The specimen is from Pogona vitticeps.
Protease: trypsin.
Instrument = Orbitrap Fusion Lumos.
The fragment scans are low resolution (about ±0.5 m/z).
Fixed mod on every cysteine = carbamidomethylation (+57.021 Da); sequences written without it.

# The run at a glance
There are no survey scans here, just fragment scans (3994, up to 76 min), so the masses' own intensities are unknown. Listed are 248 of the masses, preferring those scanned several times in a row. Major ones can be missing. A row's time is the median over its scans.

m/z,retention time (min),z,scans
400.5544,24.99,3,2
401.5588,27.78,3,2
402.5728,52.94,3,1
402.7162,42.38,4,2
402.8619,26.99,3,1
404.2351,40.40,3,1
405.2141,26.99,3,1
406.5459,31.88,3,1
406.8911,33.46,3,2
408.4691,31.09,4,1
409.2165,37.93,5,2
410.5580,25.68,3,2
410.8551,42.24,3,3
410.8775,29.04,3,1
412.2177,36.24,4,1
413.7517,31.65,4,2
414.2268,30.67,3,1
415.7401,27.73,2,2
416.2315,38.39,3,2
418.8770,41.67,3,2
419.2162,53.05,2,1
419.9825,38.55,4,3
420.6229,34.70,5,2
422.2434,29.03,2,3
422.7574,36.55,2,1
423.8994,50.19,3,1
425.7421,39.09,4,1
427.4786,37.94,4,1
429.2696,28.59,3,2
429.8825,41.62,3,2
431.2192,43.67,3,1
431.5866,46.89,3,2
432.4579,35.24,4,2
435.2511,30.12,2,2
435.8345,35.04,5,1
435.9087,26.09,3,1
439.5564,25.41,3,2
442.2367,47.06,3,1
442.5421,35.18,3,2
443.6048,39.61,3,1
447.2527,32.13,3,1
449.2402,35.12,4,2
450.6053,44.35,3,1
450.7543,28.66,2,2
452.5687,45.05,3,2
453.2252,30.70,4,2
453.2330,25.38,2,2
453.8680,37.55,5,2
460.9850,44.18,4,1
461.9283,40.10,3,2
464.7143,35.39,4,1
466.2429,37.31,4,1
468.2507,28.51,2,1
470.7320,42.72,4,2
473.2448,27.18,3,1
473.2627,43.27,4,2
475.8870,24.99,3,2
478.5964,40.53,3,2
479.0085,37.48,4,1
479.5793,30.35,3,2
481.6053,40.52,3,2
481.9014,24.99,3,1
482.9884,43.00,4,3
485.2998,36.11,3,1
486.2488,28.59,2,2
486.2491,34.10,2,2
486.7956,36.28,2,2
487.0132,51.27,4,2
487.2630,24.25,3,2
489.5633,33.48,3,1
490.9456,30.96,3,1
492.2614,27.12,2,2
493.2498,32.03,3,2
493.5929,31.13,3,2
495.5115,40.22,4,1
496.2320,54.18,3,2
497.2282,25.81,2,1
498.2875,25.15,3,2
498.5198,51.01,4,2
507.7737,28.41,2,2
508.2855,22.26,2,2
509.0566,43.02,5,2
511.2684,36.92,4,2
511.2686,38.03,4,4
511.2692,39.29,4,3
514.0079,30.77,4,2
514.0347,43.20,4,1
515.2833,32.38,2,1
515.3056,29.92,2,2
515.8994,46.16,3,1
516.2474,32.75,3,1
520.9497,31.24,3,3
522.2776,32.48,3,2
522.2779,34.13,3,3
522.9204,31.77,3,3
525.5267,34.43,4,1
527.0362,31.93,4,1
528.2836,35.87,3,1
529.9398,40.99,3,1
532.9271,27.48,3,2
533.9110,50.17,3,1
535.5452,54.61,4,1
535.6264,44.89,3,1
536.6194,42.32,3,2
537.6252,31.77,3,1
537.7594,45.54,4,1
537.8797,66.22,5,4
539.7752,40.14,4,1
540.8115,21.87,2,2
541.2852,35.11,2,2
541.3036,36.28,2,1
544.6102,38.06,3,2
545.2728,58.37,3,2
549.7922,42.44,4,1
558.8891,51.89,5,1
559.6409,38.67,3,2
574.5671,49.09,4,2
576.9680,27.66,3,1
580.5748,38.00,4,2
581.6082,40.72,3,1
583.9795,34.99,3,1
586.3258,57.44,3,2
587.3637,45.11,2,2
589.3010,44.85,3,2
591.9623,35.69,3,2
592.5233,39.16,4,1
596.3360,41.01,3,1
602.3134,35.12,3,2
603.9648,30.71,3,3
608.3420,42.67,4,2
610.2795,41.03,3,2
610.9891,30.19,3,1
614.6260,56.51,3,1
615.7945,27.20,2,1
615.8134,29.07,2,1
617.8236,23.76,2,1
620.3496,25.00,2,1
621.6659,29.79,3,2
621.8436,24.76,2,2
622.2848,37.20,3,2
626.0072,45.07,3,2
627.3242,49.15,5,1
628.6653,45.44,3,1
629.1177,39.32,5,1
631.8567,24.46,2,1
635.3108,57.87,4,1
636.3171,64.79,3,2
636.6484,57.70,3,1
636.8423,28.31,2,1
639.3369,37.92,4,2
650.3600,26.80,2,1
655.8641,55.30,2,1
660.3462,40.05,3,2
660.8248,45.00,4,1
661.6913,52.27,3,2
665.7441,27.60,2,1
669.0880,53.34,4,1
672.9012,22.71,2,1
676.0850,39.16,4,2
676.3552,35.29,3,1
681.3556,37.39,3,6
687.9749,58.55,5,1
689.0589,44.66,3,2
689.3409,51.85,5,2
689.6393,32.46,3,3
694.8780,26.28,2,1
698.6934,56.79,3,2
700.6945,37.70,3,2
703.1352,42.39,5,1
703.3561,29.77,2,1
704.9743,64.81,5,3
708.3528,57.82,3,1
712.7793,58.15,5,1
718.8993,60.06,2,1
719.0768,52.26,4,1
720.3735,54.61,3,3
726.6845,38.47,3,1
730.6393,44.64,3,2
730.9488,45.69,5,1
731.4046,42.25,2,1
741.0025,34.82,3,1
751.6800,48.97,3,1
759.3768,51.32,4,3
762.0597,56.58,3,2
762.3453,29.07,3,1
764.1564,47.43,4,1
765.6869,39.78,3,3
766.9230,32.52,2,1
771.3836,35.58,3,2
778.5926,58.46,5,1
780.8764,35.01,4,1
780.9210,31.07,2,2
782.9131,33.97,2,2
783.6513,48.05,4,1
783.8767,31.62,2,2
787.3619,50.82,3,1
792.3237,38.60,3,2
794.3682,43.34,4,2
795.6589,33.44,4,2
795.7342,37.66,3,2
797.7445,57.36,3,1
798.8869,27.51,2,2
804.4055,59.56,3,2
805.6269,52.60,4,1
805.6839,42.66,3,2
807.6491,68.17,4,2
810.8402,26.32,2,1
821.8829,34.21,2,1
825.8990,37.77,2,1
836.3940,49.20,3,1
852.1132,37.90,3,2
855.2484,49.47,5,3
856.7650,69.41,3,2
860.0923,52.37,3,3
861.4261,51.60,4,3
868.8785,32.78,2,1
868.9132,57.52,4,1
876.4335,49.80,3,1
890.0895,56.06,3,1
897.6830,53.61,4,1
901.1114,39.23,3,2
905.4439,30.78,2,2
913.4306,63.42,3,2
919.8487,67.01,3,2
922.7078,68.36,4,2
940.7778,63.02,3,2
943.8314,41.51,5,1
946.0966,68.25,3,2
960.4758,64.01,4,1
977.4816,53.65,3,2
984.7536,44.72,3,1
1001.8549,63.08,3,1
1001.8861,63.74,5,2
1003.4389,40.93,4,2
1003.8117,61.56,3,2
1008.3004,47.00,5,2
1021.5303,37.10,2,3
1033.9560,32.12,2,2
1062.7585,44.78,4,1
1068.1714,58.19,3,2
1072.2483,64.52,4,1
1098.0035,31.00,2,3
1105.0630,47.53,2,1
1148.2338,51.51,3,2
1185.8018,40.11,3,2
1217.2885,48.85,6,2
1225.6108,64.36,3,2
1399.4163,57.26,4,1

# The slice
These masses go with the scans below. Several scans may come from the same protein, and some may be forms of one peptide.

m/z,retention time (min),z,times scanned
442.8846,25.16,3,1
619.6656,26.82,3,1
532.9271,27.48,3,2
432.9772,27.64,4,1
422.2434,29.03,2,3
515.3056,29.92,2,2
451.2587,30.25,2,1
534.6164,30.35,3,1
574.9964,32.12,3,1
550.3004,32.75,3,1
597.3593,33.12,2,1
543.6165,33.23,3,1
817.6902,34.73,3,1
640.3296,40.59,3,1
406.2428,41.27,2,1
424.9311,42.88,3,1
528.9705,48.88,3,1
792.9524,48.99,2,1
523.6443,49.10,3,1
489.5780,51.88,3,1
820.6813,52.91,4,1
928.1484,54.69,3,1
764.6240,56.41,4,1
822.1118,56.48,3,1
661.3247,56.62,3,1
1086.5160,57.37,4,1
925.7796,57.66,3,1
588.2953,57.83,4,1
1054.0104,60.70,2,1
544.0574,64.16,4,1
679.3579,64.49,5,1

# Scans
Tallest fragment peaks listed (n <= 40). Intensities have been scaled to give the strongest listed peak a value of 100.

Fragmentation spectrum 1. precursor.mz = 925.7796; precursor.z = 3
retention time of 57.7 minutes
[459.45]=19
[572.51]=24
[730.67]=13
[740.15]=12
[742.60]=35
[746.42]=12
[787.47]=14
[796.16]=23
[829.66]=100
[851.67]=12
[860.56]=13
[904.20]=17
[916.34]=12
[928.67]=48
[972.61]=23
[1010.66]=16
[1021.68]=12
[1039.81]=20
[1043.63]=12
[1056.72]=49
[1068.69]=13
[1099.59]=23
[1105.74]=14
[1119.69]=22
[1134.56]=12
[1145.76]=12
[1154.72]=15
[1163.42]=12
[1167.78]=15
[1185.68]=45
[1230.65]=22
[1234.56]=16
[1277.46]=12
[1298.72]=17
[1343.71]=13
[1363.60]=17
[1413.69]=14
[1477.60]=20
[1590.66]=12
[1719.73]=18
Peptide: VTNDAREGEM[+15.9949]DENLEQVSGIIGNLR
Match probability: 0.99
Protein: Multifunctional fusion protein (SNAP25, A0A6J0UT97)
Ions assigned: y4 at 459.45, y5 at 572.51, b13-H2O^2 at 730.67, y7 at 742.60, b14^2 at 796.16, y8 at 829.66, b15-H2O^2 at 851.67, b15^2 at 860.56, y9 at 928.67, b9 at 972.61, y10-NH3 at 1039.81, y10 at 1056.72, b10 at 1119.69, y11-H2O at 1167.78, y11 at 1185.68, b11 at 1234.56, y12 at 1298.72, b12 at 1363.60, b13 at 1477.60, b14 at 1590.66, b15 at 1719.73

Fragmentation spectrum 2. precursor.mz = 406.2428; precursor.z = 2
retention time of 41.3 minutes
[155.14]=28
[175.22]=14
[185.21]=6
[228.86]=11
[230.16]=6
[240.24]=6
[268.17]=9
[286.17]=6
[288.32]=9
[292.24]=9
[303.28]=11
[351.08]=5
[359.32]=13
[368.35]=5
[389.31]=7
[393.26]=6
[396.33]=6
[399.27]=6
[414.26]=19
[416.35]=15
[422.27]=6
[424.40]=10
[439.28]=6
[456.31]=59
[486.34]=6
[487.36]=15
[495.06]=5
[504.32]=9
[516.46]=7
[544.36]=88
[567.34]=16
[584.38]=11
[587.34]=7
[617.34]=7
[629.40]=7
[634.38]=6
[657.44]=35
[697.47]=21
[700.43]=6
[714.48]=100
Peptide: PGIGAIGAR
Match probability: 0.99
Protein: Ras-related protein Rab-39A (RAB39A, A0A6J0UL27)
Ions assigned: b2 at 155.14, y1 at 175.22, a3 at 240.24, b3 at 268.17, y3-NH3 at 286.17, y3 at 303.28, a5 at 368.35, b5 at 396.33, y4-NH3 at 399.27, y4 at 416.35, y5 at 487.36, y6 at 544.36, y7 at 657.44, y8-NH3 at 697.47, y8 at 714.48

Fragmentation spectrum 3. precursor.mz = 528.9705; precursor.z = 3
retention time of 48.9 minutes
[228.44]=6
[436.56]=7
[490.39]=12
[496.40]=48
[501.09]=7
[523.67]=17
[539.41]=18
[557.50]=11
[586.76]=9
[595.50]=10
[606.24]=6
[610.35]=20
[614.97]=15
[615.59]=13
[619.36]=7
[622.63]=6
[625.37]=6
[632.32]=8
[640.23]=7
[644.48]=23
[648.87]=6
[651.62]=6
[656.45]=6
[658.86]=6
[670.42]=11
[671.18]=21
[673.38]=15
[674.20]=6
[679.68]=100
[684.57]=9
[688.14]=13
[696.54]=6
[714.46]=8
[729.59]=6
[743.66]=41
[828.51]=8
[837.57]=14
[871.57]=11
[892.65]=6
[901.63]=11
Peptide: VKEDLEKVNEILR
Match probability: 0.99
Protein: Ankyrin-2 isoform X3 (ANK2, A0ABM5GJK0)
Ions assigned: b2 at 228.44, y7^2 at 436.56, y12^3 at 496.40, y8^2 at 501.09, y9^2 or a5 at 557.50, y10^2 at 614.97, y5 at 644.48, y11-H2O^2 at 670.42, y11^2 at 679.68, b6 at 714.46, y12^2 or y6 at 743.66, y7 at 871.57

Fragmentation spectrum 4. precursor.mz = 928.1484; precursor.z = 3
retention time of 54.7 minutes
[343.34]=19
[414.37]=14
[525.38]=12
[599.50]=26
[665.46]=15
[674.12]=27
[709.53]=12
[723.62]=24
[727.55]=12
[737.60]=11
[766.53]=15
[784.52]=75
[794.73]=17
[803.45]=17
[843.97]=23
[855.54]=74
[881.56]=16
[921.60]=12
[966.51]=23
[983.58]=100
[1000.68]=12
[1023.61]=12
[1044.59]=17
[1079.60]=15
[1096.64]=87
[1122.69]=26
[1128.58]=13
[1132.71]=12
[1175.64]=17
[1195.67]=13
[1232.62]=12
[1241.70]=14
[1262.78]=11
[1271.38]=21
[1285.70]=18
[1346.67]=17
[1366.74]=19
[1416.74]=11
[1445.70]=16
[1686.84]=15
Peptide: AGIPAQEVKEVYMGNVIQAGQGQAPAR
Match probability: 0.99
Protein: acetyl-CoA C-acetyltransferase (ACAT1, A0A6J0UHU2)
Ions assigned: y3 at 343.34, y4 at 414.37, y5-NH3 at 525.38, y6 at 599.50, y7 at 727.55, b14^2 at 737.60, b8 at 766.53, y8 at 784.52, b15^2 at 794.73, b16^2 at 843.97, y9 at 855.54, y10-NH3 at 966.51, y10 at 983.58, b10 at 1023.61, y11-NH3 at 1079.60, y11 at 1096.64, b11 at 1122.69, y12 at 1195.67, y24^2 at 1271.38, b12 at 1285.70, y14 at 1366.74, b13 at 1416.74, b16 at 1686.84

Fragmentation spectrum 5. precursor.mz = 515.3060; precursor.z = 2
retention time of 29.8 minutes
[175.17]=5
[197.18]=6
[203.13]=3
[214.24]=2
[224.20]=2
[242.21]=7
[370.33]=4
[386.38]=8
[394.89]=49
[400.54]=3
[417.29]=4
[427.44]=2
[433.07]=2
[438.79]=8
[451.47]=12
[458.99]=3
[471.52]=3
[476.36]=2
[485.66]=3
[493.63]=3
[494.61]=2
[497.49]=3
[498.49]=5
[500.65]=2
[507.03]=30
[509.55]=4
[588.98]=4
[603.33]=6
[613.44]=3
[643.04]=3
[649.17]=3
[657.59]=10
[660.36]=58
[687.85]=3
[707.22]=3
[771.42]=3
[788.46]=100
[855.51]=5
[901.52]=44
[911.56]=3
Peptide: KIKGGEIER
Match probability: 0.99
Protein: Neurogranin (NRGN, A0A6J0V4Q9)
Ions assigned: y1 at 175.17, a2 at 214.24, b2-H2O at 224.20, b2 at 242.21, b3 at 370.33, y7^2 at 394.89, y3 at 417.29, b4 at 427.44, y8^2 at 451.47, parent-NH3^2 at 507.03, y5 at 603.33, b6 at 613.44, y6 at 660.36, y7-NH3 at 771.42, y7 at 788.46, b8 at 855.51, y8 at 901.52

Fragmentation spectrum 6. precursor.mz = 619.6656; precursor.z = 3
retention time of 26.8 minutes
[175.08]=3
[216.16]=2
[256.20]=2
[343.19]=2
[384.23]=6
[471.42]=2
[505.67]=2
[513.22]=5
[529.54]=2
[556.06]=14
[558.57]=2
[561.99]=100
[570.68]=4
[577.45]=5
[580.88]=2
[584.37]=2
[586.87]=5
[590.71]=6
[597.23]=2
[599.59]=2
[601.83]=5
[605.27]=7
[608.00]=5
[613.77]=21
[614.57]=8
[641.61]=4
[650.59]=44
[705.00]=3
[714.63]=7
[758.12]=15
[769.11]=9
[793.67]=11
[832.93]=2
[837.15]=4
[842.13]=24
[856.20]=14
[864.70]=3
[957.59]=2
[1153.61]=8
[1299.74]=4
Peptide: SSPASKPGSTPSRPSSAKK
Match probability: 0.99
Protein: Microtubule-associated protein RP/EB family member 2 (MAPRE2, A0A6J0TGE0)
Ions assigned: b2 at 175.08, b4 at 343.19, y17-H2O^3 or y17-NH3^3 at 556.06, y17^3 at 561.99, y18^3 at 590.71, y12^2 at 601.83, parent-H2O^3 at 613.77, y13^2 at 650.59, y14^2 at 714.63, y15^2 at 758.12, y16^2 at 793.67, y17-H2O^2 at 832.93, y17^2 at 842.13, b18^2 at 856.20, y9 at 957.59, y13 at 1299.74

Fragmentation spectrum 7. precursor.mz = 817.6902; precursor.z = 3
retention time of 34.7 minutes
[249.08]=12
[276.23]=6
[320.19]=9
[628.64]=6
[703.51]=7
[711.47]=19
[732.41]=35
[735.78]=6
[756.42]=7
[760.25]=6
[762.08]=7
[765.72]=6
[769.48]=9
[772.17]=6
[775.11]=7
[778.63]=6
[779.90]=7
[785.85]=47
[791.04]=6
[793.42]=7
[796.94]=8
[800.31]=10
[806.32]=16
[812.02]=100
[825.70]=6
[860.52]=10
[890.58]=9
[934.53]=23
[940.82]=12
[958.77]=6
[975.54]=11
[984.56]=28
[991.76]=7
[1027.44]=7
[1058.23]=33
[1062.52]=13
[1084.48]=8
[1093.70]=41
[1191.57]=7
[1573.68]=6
Peptide: QHAFSTEEDNTESDKPTEETR
Match probability: 0.99
Protein: Ankyrin-2 isoform X3 (ANK2, A0ABM5GJK0)
Ions assigned: b2-NH3 at 249.08, y2 at 276.23, b3-NH3 at 320.19, y6 at 732.41, y20-NH3^3 or y20-H2O^3 at 769.48, y20^3 at 775.11, parent-H2O^3 at 812.02, y7 at 860.52, y15^2 at 890.58, y16^2 at 940.82, y8 at 975.54, y17^2 at 984.56, b9-H2O at 1027.44, y18^2 at 1058.23, y9 at 1062.52, y19-H2O^2 at 1084.48, y19^2 at 1093.70, y10 at 1191.57, b14-H2O at 1573.68

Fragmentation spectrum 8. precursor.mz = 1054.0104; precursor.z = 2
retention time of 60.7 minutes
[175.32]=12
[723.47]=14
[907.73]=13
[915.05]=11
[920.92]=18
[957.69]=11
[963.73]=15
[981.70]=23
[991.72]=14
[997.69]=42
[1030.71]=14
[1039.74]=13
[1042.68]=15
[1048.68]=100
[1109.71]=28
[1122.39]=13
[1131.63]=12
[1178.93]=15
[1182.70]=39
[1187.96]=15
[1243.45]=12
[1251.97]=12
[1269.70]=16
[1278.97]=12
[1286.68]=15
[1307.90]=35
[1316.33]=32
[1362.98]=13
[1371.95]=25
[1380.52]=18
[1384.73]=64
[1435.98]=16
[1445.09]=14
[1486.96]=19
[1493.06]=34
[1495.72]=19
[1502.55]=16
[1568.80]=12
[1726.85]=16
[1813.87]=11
Peptide: SDPSIVRLLQCDPSSASQF
Match probability: 0.90
Protein: Neuron-specific calcium-binding protein hippocalcin (HPCA, A0A6J0U6A3)
Ions assigned: y7 at 723.47, b17^2 at 907.73, b9-H2O at 963.73, b9 at 981.70, b10 at 1109.71, b11 at 1269.70, b12 at 1384.73, b14 at 1568.80, b16 at 1726.85, b17 at 1813.87

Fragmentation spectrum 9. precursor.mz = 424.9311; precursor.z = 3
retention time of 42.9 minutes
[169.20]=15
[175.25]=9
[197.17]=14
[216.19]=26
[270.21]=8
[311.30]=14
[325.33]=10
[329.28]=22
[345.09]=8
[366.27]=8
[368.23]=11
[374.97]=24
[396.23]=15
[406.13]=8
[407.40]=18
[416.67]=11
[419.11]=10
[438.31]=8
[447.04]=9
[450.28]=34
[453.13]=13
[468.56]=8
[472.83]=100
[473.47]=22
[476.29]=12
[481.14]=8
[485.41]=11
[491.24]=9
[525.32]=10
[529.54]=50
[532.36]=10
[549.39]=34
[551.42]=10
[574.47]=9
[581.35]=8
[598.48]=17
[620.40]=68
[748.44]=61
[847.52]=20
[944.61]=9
Peptide: SKIPVKAVFQR
Match probability: 0.99
Protein: Ankyrin-2 isoform X3 (ANK2, A0ABM5GJK0)
Ions assigned: y1 at 175.25, b2 at 216.19, b3 at 329.28, y6^2 at 374.97, y10^3 at 396.23, parent-H2O^3 at 419.11, y3 at 450.28, y8^2 at 472.83, b5 at 525.32, y9^2 at 529.54, y4-NH3 at 532.36, y4 at 549.39, y5 at 620.40, y6 at 748.44, y7 at 847.52, y8 at 944.61

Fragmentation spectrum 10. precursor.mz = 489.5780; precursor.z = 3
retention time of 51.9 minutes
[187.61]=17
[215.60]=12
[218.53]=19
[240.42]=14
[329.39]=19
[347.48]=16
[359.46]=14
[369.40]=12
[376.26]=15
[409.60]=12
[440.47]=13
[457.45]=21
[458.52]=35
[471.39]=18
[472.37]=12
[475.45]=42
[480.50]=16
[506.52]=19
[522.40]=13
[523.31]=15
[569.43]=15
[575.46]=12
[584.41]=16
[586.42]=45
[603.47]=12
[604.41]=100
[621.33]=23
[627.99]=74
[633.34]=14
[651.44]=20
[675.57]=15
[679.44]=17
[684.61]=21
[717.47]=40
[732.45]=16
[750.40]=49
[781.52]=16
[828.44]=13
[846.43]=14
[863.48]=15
Peptide: VKMFDELEQEAK
Match probability: 0.99
Protein: Ankyrin-2 isoform X3 (ANK2, A0ABM5GJK0)
Ions assigned: y2 at 218.53, y3-H2O at 329.39, y3 at 347.48, y6^2 or b3 at 359.46, y4-H2O at 457.45, y4 at 475.45, b4 at 506.52, y5-H2O at 586.42, b5-H2O at 603.47, y5 at 604.41, b5 at 621.33, y11^2 at 684.61, y6 at 717.47, b6-H2O at 732.45, b6 at 750.40, y7 at 846.43, b7 at 863.48

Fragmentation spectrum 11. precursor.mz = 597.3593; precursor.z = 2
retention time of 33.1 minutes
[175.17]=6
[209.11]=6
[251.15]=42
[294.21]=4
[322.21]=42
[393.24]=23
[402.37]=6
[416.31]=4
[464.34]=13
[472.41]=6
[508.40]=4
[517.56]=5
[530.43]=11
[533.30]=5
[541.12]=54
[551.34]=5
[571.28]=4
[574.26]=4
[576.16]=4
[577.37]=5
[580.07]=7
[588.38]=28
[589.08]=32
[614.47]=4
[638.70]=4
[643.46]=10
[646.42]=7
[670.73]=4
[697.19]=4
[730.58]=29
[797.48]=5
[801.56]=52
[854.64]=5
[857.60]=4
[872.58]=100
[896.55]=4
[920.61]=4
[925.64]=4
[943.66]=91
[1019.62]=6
Peptide: [+42.0106]-AHAAASIKKVR
Match probability: 0.99
Protein: Ankyrin-2 isoform X3 (ANK2, A0ABM5GJK0)
Ions assigned: y1 at 175.17, b2 at 251.15, a3 at 294.21, b3 at 322.21, b4 at 393.24, y3 at 402.37, b5 at 464.34, y9^2 at 472.41, y4 at 530.43, b6-H2O at 533.30, y10^2 at 541.12, b6 at 551.34, parent-H2O^2 at 588.38, y5 at 643.46, b7-H2O at 646.42, y6 at 730.58, y7 at 801.56, y8-H2O at 854.64, y8 at 872.58, b9 at 920.61, y9-H2O at 925.64, y9 at 943.66, b10 at 1019.62

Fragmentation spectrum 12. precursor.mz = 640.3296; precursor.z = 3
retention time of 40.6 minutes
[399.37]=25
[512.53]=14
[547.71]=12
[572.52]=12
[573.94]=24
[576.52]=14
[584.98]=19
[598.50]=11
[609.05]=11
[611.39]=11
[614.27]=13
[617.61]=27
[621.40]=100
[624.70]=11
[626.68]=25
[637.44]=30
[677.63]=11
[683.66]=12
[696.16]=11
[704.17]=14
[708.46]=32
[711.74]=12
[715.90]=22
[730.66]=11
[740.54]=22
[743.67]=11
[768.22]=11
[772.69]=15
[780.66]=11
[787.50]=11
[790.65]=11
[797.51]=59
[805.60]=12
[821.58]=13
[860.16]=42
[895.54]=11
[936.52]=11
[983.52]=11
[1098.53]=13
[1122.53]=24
Peptide: QRPSPAALDGEPQNVSPR
Match probability: 0.99
Protein: peptidylprolyl isomerase (FKBP15, A0ABM5F5D8)
Ions assigned: y7^2 at 399.37, y5 at 572.52, b6 at 637.44, y13^2 at 677.63, b7 at 708.46, y7 at 797.51, b8 at 821.58, b9 at 936.52, y9 at 983.52, y10 at 1098.53, b11 at 1122.53

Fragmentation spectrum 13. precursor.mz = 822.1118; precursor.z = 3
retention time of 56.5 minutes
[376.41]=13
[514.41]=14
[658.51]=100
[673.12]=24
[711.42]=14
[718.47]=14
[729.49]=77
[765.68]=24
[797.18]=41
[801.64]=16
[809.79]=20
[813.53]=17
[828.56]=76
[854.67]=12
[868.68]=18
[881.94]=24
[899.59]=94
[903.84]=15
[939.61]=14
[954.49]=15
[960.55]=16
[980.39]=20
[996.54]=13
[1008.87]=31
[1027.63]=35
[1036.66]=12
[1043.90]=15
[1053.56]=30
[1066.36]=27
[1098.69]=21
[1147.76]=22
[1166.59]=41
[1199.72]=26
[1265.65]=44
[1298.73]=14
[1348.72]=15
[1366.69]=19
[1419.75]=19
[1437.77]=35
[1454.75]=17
Peptide: GLYDGPVHDVIVTAKAVAPTPTSR
Match probability: 0.99
Protein: Dihydropyrimidinase-related protein 4 isoform X1 (DPYSL4, A0ABM5G1G1)
Ions assigned: y10^2 at 514.41, y6 at 658.51, y20^3 at 673.12, y7-H2O or y21^3 at 711.42, y7 at 729.49, y22^3 at 765.68, y16^2 at 813.53, y8 at 828.56, b17^2 at 868.68, y17^2 at 881.94, y9 at 899.59, b9 at 954.49, y19^2 at 980.39, y20^2 at 1008.87, y10 at 1027.63, b10 at 1053.56, y21^2 at 1066.36, y11 at 1098.69, y22^2 at 1147.76, b11 at 1166.59, y12 at 1199.72, b12 at 1265.65, y13 at 1298.73, b13-H2O at 1348.72, b13 at 1366.69, b14-H2O at 1419.75, b14 at 1437.77

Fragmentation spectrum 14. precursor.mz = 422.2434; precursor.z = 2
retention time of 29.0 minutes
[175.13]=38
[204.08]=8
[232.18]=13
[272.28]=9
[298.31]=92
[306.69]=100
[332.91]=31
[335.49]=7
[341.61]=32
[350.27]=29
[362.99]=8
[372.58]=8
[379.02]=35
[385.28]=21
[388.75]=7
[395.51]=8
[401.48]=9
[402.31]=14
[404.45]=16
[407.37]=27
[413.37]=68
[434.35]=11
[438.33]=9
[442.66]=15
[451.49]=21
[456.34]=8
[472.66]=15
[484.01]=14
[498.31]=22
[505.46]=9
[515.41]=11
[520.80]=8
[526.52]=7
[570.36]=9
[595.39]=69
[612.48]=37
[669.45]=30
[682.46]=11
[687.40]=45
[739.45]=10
Peptide: SGSPIARR
Match probability: 0.90
Other contenders: RGDLLGGR (confidence 0.05)
The fragments do not clearly separate these candidates.
Ions assigned (best match): y1 at 175.13, a3 at 204.08, b3 at 232.18, y5^2 at 306.69, b7^2 at 335.49, y6^2 at 350.27, y7^2 at 379.02, y3-NH3 at 385.28, y3 at 402.31, parent-H2O^2 at 413.37, y4 at 515.41, y5 at 612.48, b7 at 669.45, y6-NH3 at 682.46, y7-NH3 at 739.45

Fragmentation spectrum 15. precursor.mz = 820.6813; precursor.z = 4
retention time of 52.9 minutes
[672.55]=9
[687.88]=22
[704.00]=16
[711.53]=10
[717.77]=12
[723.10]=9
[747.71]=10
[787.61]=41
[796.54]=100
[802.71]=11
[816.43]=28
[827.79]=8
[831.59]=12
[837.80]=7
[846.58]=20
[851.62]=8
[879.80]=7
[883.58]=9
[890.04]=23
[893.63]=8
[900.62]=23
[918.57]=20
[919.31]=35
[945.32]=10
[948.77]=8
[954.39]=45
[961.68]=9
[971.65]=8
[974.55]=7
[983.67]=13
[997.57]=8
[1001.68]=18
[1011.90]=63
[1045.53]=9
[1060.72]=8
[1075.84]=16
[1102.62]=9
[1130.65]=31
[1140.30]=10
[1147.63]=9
Peptide: SRDSILDITEKDAGSTPSPQGSITIPRPQGR
Match probability: 0.90
Protein: DENN domain-containing protein 1A isoform X1 (DENND1A, A0A6J0TS66)
Ions assigned: b6 at 672.55, y21^3 at 717.77, b13^2 at 723.10, y14^2 at 747.71, b7 at 787.61, parent-H2O^4 at 816.43, y16-H2O^2 at 837.80, y16^2 at 846.58, b8-NH3 at 883.58, y17^2 or b26^3 at 890.04, b8 at 900.62, y18^2 at 918.57, y19^2 at 954.39, b9-H2O at 983.67, b9 at 1001.68, y20^2 at 1011.90, y21^2 at 1075.84, b10 at 1130.65, y22^2 at 1140.30

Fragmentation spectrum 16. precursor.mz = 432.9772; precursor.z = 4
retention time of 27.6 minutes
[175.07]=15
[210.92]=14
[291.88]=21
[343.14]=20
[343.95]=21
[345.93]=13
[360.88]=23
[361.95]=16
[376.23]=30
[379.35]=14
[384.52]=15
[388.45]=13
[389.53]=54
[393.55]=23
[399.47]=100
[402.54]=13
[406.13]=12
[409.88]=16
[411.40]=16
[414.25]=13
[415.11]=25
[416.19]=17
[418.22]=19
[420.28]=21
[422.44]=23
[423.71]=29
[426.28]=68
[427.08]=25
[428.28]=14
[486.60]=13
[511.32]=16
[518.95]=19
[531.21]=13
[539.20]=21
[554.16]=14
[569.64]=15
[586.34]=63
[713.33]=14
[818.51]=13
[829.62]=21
Compared with scan 6, this peptide measures about 128.10 Da lighter. The peaks in common include scan 6's b2 and b4. Shifted by that mass, divided by the ion's charge: scan 6's y9 to 829.62 (y8 here), y13^2 to 586.34 (y12^2 here).
Peptide: SSPASKPGSTPSRPSSAK
Match probability: 0.90
Protein: Microtubule-associated protein RP/EB family member 2 (MAPRE2, A0A6J0TGE0)
Ions assigned: b2 at 175.07, b4 at 343.14, y12^2 at 586.34, b15^2 at 713.33, y8 at 829.62

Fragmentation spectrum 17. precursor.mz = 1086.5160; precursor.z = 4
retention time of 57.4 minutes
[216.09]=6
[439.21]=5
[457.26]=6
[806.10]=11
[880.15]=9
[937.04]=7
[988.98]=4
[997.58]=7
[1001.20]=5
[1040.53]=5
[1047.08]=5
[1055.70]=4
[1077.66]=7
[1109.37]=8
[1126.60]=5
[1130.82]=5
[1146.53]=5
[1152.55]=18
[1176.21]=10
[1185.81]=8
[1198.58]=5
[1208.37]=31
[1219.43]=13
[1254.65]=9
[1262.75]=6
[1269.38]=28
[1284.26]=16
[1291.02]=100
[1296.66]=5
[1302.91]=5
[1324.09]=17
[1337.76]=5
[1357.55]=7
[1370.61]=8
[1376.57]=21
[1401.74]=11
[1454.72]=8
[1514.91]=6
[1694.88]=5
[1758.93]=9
Peptide: SQGTTPDTTPARTPTEEGTPTSEQNPFLFQEGKLFEM[+15.9949]TR
Match probability: 0.90
Protein: Ankyrin-2 isoform X3 (ANK2, A0ABM5GJK0)
Ions assigned: b2 at 216.09, b5-H2O at 457.26, y20^3 at 806.10, y14^2 at 880.15, y15^2 at 937.04, y8 at 997.58, y16^2 at 1001.20, b11-NH3 at 1040.53, y18^2 at 1109.37, y9 at 1126.60, y30^3 at 1152.55, y20^2 at 1208.37, y10 at 1254.65, b25-H2O^2 at 1284.26, b13-H2O at 1296.66, y35^3 at 1324.09, y11 at 1401.74, y12 at 1514.91, y14 at 1758.93

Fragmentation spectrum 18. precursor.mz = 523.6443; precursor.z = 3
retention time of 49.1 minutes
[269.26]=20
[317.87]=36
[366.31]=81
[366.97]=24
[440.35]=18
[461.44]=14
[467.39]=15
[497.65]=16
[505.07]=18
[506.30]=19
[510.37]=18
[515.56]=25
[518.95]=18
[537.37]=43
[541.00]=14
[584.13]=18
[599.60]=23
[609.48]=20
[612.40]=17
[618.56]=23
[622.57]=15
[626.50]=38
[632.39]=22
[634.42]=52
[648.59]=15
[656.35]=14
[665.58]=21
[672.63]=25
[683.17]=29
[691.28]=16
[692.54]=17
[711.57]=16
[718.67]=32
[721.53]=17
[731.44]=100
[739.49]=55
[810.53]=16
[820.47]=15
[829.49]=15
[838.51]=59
Peptide: KTPELGIVPPPPAPR
Match probability: 0.90
Protein: DENN domain-containing protein 1A isoform X1 (DENND1A, A0A6J0TS66)
Ions assigned: y5^2 at 269.26, y6^2 at 317.87, y7^2 at 366.31, y4 at 440.35, y5 at 537.37, b6 at 626.50, y6 at 634.42, y7 at 731.44, b7 at 739.49, b8 at 838.51

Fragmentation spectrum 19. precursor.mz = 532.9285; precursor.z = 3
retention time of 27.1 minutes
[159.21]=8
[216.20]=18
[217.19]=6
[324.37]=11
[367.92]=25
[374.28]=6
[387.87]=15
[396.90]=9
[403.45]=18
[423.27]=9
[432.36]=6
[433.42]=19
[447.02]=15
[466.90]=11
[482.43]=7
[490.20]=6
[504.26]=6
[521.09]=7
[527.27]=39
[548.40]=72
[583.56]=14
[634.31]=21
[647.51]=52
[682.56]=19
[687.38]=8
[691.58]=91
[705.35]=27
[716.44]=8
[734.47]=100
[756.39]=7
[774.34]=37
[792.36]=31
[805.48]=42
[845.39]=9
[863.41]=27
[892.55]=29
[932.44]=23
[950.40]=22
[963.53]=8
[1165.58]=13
Peptide: SKSESDASASVDSKAK
Match probability: 0.99
Protein: Ankyrin-2 isoform X3 (ANK2, A0ABM5GJK0)
Ions assigned: b2 at 216.20, y6^2 at 324.37, y7^2 at 367.92, b8-H2O^2 at 387.87, b8^2 at 396.90, y8^2 at 403.45, b9-H2O^2 at 423.27, y4 at 433.42, y9^2 at 447.02, b10-H2O^2 at 466.90, y10^2 at 482.43, y15^3 at 504.26, parent-H2O^3 at 527.27, y5 at 548.40, y12^2 at 583.56, b6 at 634.31, y6 at 647.51, y14-H2O^2 at 682.56, b7-H2O at 687.38, y14^2 at 691.58, b7 at 705.35, y7-H2O at 716.44, y7 at 734.47, b8-H2O at 774.34, b8 at 792.36, y8 at 805.48, b9-H2O at 845.39, b9 at 863.41, y9 at 892.55, b10-H2O at 932.44, b10 at 950.40, y10 at 963.53, y12 at 1165.58

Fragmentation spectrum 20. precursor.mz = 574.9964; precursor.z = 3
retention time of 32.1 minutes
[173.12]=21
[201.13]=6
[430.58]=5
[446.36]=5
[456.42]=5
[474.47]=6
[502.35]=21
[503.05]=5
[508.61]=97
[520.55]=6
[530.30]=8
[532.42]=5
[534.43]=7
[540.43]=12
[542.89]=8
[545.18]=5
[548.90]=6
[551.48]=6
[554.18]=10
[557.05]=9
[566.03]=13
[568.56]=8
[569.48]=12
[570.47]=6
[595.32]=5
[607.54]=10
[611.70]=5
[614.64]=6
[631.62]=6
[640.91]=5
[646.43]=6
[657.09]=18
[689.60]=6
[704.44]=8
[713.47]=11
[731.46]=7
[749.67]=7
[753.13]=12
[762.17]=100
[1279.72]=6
Peptide: TVPLVHSTSKTEAKPK
Match probability: 0.90
Protein: DENN domain-containing protein 1A isoform X1 (DENND1A, A0A6J0TS66)
Ions assigned: a2 at 173.12, b2 at 201.13, y14-H2O^3 at 502.35, y14^3 at 508.61, y11^2 at 607.54, b12^2 at 640.91, y12^2 at 657.09, y13-H2O^2 at 704.44, y13^2 at 713.47, b14-H2O^2 at 731.46, y14-H2O^2 at 753.13, y14^2 at 762.17

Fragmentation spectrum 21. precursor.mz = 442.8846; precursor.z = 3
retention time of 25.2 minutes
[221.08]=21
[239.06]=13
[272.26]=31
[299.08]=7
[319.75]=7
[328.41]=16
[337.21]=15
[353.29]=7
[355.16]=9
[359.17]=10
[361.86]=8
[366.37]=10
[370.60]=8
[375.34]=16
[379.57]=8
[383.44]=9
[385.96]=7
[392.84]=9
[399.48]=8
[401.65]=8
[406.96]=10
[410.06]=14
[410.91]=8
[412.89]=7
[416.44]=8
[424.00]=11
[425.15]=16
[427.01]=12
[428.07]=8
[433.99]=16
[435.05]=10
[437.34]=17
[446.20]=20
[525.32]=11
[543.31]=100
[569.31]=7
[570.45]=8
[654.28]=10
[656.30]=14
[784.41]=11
Peptide: KHSSESQPSSPR
Match probability: 0.99
Protein: Rho GTPase-activating protein 39 isoform X1 (ARHGAP39, A0ABM5GCZ6)
Ions assigned: b4^2 at 221.08, y2 at 272.26, b6-H2O^2 at 319.75, b3 at 353.29, y3 at 359.17, b7^2 at 392.84, y4 at 446.20, y5-H2O at 525.32, y5 at 543.31, b5 at 569.31, y6-NH3 at 654.28, b6 at 656.30, b7 at 784.41

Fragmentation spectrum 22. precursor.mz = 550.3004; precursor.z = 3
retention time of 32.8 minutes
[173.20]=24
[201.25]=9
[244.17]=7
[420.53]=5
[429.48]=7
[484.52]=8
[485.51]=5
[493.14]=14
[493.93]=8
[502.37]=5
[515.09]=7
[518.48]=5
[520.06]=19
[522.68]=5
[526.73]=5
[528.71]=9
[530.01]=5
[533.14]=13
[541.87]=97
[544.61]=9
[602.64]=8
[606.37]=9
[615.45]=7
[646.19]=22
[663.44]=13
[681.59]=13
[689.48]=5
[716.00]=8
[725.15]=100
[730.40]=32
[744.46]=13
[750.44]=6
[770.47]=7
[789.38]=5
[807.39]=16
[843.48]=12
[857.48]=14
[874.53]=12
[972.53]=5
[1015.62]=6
Peptide: TVSASSTGDLPKTKTR
Match probability: 0.99
Protein: non-specific serine/threonine protein kinase (SRPK2, A0A6J0TZ82)
Ions assigned: a2 at 173.20, b2 at 201.25, b6-H2O at 515.09, b6 at 533.14, parent-H2O^3 at 544.61, y11^2 at 602.64, y5-H2O at 615.45, y12^2 at 646.19, y13^2 at 681.59, y14-H2O^2 at 716.00, y14^2 at 725.15, y6 at 730.40, y7 at 843.48, y9 at 1015.62

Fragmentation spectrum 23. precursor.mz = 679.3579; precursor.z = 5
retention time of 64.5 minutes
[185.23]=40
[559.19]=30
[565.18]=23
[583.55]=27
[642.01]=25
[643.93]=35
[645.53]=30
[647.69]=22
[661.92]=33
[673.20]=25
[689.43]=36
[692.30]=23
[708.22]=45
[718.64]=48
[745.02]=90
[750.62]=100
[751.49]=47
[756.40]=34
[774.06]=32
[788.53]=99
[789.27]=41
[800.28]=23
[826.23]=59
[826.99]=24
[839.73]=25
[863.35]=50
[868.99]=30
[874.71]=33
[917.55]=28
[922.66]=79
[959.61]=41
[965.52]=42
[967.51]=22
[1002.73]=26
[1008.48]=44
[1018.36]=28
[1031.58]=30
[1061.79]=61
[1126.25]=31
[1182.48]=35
Peptide: VLSAEECQLIQSTWAKLGPHLDKVGGEALSR
Match probability: 0.99
Protein: Hemoglobin subunit alpha-D-like (LOC110089112, A0A6J0V5V6) (or a close relative)
Ions assigned: a2 at 185.23, y17^3 at 583.55, y18^3 at 645.53, y19-H2O^3 at 673.20, y7 at 689.43, y20^3 at 708.22, y14^2 at 718.64, b20^3 at 750.62, y8 at 788.53, b7 at 789.27, y23^3 at 826.23, y24^3 at 868.99, y17^2 at 874.71, b8 at 917.55, y26^3 at 965.52, y18^2 at 967.51, y27^3 or b18^2 at 1008.48, y19^2 at 1018.36, y10 at 1031.58, y20^2 at 1061.79, y22^2 at 1182.48

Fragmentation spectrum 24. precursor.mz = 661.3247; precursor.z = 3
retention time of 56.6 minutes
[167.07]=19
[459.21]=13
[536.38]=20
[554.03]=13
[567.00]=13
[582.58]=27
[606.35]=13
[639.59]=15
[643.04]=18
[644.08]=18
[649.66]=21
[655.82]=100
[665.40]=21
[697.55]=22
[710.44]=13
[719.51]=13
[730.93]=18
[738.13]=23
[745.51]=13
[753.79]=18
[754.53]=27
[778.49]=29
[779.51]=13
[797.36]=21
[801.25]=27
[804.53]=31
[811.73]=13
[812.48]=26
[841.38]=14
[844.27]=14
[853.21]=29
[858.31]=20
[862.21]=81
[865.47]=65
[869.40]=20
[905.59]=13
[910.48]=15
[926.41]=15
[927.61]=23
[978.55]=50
Peptide: QMDTNNDGKLSLEEFIK
Match probability: 0.99
Protein: Neuron-specific calcium-binding protein hippocalcin (HPCA, A0A6J0U6A3)
Ions assigned: b4-NH3 at 459.21, y4 at 536.38, y9^2 at 554.03, y10^2 at 582.58, y5 at 665.40, y13^2 at 753.79, y6 at 778.49, y6 M+1 at 779.51, b7-H2O at 801.25, y14^2 at 804.53, b8-H2O at 858.31, y15^2 or b15^2 at 862.21, y7 at 865.47, y16^2 at 927.61, y8 at 978.55

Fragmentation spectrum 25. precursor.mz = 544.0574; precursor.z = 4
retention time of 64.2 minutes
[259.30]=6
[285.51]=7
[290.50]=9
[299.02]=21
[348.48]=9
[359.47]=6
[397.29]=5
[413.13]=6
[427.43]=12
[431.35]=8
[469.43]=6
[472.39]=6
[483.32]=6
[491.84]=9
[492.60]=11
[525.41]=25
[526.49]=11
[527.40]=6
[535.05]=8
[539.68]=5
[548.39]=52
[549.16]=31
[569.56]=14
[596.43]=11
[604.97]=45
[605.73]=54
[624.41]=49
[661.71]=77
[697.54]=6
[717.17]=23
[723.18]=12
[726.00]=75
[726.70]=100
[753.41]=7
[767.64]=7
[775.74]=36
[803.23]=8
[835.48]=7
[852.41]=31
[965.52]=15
Peptide: SGHDQVVELLLERGAPLLAR
Match probability: 0.99
Protein: Ankyrin-2 isoform X3 (ANK2, A0ABM5GJK0)
Ions assigned: y5^2 at 285.51, y3 at 359.47, b4 at 397.29, y4 at 472.39, b9^2 at 483.32, y9^2 at 491.84, b5 at 525.41, b5 M+1 at 526.49, y10^2 at 548.39, y5 at 569.56, y11^2 at 604.97, b6 at 624.41, y12^2 at 661.71, y7 at 697.54, y13-H2O^2 at 717.17, b7 at 723.18, y13^2 at 726.00, b14^2 at 767.64, y14^2 at 775.74, b15^2 at 803.23, b8 at 852.41, b9 at 965.52

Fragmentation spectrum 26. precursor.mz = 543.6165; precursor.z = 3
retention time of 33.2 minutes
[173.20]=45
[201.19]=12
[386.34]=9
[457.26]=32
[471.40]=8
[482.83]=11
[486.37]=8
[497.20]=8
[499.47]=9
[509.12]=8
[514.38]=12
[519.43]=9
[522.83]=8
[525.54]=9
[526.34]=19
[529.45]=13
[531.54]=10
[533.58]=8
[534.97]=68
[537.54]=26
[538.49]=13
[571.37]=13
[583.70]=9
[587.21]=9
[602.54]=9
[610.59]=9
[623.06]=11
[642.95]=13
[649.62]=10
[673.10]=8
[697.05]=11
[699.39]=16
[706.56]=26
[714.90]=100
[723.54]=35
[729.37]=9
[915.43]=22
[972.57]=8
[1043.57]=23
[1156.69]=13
Peptide: TVGSKLQSEQNPGQR
Match probability: 0.99
Protein: Proline-rich protein 36 isoform X1 (PRR36, A0ABM5FLY8)
Ions assigned: a2 at 173.20, b2 at 201.19, y4 at 457.26, y5 at 571.37, b11^2 at 587.21, y11^2 at 642.95, y6 at 699.39, y13^2 at 714.90, y8 at 915.43, y9 at 1043.57, y10 at 1156.69

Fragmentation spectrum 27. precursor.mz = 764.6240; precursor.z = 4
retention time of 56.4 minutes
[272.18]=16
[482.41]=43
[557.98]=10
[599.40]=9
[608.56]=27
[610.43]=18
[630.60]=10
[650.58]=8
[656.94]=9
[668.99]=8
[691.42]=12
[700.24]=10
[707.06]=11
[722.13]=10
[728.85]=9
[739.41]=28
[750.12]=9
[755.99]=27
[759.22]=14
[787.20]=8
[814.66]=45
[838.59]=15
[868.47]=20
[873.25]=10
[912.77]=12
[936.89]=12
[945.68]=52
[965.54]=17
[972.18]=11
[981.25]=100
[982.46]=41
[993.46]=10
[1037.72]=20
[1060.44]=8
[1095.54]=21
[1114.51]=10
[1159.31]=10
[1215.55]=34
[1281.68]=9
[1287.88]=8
Peptide: IRHFSQSEETPSEVFDALNEEQPLPR
Match probability: 0.99
Protein: Ral GTPase-activating protein subunit alpha-1 isoform X1 (RALGAPA1, A0ABM5FAN7)
Ions assigned: y2 at 272.18, y4 at 482.41, b9^2 at 557.98, b10^2 at 608.56, y5 at 610.43, b11^2 at 656.94, b12^2 at 700.24, y6 at 739.41, b14^2 at 814.66, y7 at 868.47, b16-NH3^2 or b16-H2O^2 at 936.89, b16^2 at 945.68, y8-NH3 at 965.54, b17^2 at 981.25, y8 at 982.46, b18^2 at 1037.72, y9 at 1095.54, b9 at 1114.51, b20^2 at 1159.31, b10 at 1215.55, y11 at 1281.68, b22^2 at 1287.88

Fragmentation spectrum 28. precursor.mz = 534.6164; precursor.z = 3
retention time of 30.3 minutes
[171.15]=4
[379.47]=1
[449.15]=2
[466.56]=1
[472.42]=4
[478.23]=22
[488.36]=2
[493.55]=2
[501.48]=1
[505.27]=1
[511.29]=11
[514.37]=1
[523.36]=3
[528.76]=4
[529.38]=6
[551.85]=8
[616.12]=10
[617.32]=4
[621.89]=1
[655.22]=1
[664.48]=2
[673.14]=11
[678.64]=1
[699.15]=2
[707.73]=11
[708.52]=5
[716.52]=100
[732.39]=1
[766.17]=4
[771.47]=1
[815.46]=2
Peptide: AVSNKTRIDEANQR
Match probability: 0.99
Protein: Multifunctional fusion protein (SNAP25, A0A6J0UT97)
Ions assigned: b2 at 171.15, y12^3 at 478.23, b9^2 at 493.55, y13^3 at 511.29, parent-H2O^3 at 528.76, y9^2 at 551.85, y10^2 at 616.12, y11^2 at 673.14, y12-H2O^2 or y12-NH3^2 at 707.73, y12^2 at 716.52, y13^2 at 766.17

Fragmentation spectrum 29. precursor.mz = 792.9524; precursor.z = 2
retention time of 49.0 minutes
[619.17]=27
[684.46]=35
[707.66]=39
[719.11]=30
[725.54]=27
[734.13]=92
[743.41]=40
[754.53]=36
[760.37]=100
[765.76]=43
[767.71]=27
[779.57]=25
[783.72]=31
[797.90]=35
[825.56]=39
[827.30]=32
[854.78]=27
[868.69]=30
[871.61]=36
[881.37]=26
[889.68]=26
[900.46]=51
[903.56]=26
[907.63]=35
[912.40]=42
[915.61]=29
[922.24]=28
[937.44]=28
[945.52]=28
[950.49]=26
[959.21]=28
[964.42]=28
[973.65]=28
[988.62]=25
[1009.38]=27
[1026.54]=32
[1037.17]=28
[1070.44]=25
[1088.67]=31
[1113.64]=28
Peptide: VKEDLEKVNEILR
Match probability: 0.90
Protein: Ankyrin-2 isoform X3 (ANK2, A0ABM5GJK0)
Ions assigned: y6 at 743.41, parent-H2O^2 at 783.72, y7 at 871.61, y9 at 1113.64

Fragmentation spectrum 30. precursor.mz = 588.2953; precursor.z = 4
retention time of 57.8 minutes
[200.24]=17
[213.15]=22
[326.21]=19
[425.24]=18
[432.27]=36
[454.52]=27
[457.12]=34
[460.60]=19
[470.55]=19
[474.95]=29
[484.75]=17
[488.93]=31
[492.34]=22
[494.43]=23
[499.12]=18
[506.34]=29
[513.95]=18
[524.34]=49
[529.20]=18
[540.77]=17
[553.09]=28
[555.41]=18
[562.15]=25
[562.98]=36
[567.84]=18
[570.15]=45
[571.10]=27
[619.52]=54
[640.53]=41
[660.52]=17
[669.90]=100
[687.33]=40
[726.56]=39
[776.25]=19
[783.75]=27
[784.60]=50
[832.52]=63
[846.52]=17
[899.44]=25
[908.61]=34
Peptide: SHTVVYPDITNFLSVDCRAR
Match probability: 0.99
Protein: Brefeldin A-inhibited guanine nucleotide-exchange protein 3 isoform X1 (ARFGEF3, A0A6J0SGV5)
Ions assigned: b4^2 at 213.15, b3 at 326.21, b4 at 425.24, y7^2 at 432.27, y12^3 at 484.75, y8^2 at 488.93, b5-H2O at 506.34, b5 at 524.34, y14^3 at 555.41, y10^2 at 619.52, y11^2 at 669.90, b6 at 687.33, y12^2 at 726.56, y6 at 776.25, y14^2 at 832.52, b8 at 899.44

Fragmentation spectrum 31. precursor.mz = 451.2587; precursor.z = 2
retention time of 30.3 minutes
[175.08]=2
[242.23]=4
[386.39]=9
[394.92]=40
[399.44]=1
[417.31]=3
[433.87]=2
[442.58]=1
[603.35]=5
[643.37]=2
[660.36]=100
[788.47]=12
Against scan 5, the neutral mass is about 128.09 Da lighter. Shared peaks include that scan's y1, y3, y5, y6, y7 and y7^2. Moved by the same mass: scan 5's b3 to 242.23 (b2 here).
Peptide: IKGGEIER
Match probability: 0.99
Protein: Neurogranin (NRGN, A0A6J0V4Q9)
Ions assigned: y1 at 175.08, b2 at 242.23, y7^2 at 394.92, y3 at 417.31, y5 at 603.35, y6-NH3 at 643.37, y6 at 660.36, y7 at 788.47

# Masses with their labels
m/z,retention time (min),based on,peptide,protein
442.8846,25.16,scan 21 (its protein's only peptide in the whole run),KHSSESQPSSPR,ARHGAP39 (rests on one peptide)
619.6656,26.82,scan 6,SSPASKPGSTPSRPSSAKK,MAPRE2
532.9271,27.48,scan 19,SKSESDASASVDSKAK,ANK2
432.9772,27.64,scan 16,SSPASKPGSTPSRPSSAK,MAPRE2
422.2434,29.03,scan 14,SGSPIARR,-
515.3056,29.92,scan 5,KIKGGEIER,NRGN
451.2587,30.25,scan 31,IKGGEIER,NRGN
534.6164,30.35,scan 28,AVSNKTRIDEANQR,SNAP25
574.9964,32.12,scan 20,TVPLVHSTSKTEAKPK,DENND1A
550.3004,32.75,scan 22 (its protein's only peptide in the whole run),TVSASSTGDLPKTKTR,SRPK2 (rests on one peptide)
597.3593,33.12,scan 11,[+42.0106]-AHAAASIKKVR,ANK2
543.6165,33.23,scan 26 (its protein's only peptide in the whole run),TVGSKLQSEQNPGQR,PRR36 (rests on one peptide)
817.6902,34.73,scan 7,QHAFSTEEDNTESDKPTEETR,ANK2
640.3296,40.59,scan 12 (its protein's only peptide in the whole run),QRPSPAALDGEPQNVSPR,FKBP15 (rests on one peptide)
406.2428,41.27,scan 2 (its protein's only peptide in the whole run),PGIGAIGAR,RAB39A (rests on one peptide)
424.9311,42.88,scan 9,SKIPVKAVFQR,ANK2
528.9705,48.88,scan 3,VKEDLEKVNEILR,ANK2
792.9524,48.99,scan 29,VKEDLEKVNEILR,ANK2
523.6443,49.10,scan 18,KTPELGIVPPPPAPR,DENND1A
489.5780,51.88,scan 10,VKMFDELEQEAK,ANK2
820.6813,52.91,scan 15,SRDSILDITEKDAGSTPSPQGSITIPRPQGR,DENND1A
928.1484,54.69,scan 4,AGIPAQEVKEVYMGNVIQAGQGQAPAR,ACAT1
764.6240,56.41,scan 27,IRHFSQSEETPSEVFDALNEEQPLPR,RALGAPA1
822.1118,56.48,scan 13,GLYDGPVHDVIVTAKAVAPTPTSR,DPYSL4
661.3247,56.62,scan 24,QMDTNNDGKLSLEEFIK,HPCA
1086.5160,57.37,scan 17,SQGTTPDTTPARTPTEEGTPTSEQNPFLFQEGKLFEM[+15.9949]TR,ANK2
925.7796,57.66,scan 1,VTNDAREGEM[+15.9949]DENLEQVSGIIGNLR,SNAP25
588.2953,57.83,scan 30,SHTVVYPDITNFLSVDCRAR,ARFGEF3
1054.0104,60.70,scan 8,SDPSIVRLLQCDPSSASQF,HPCA
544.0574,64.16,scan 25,SGHDQVVELLLERGAPLLAR,ANK2
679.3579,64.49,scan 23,VLSAEECQLIQSTWAKLGPHLDKVGGEALSR,Hemoglobin subunit alpha-D-like (A0A6J0V5V6) (or a close relative)

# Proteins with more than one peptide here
- Scans 1 and 28: 2 peptides of Multifunctional fusion protein (SNAP25, A0A6J0UT97). These scans cover residues 137-161 and 185-198 of its 206 residues.
- Scans 3, 7, 9, 10, 11, 17, 19, 25 and 29: 8 peptides of Ankyrin-2 isoform X3 (ANK2, A0ABM5GJK0). These scans cover residues 2-12, 322-341, 1612-1624, 2553-2564, 2674-2694, 3063-3101, 3334-3344 and 3379-3394 of its 4127 residues.
- Scans 5 and 31: 2 peptides of Neurogranin (NRGN, A0A6J0V4Q9). These scans cover residues 45-53 of its 73 residues.
- Scans 6 and 16: 2 peptides of Microtubule-associated protein RP/EB family member 2 (MAPRE2, A0A6J0TGE0). These scans cover residues 208-226 of its 326 residues.
- Scans 8 and 24: 2 peptides of Neuron-specific calcium-binding protein hippocalcin (HPCA, A0A6J0U6A3). These scans cover residues 155-171 and 175-193 of its 193 residues.
- Scans 15, 18 and 20: 3 peptides of DENN domain-containing protein 1A isoform X1 (DENND1A, A0A6J0TS66). These scans cover residues 732-777 and 1021-1036 of its 1102 residues.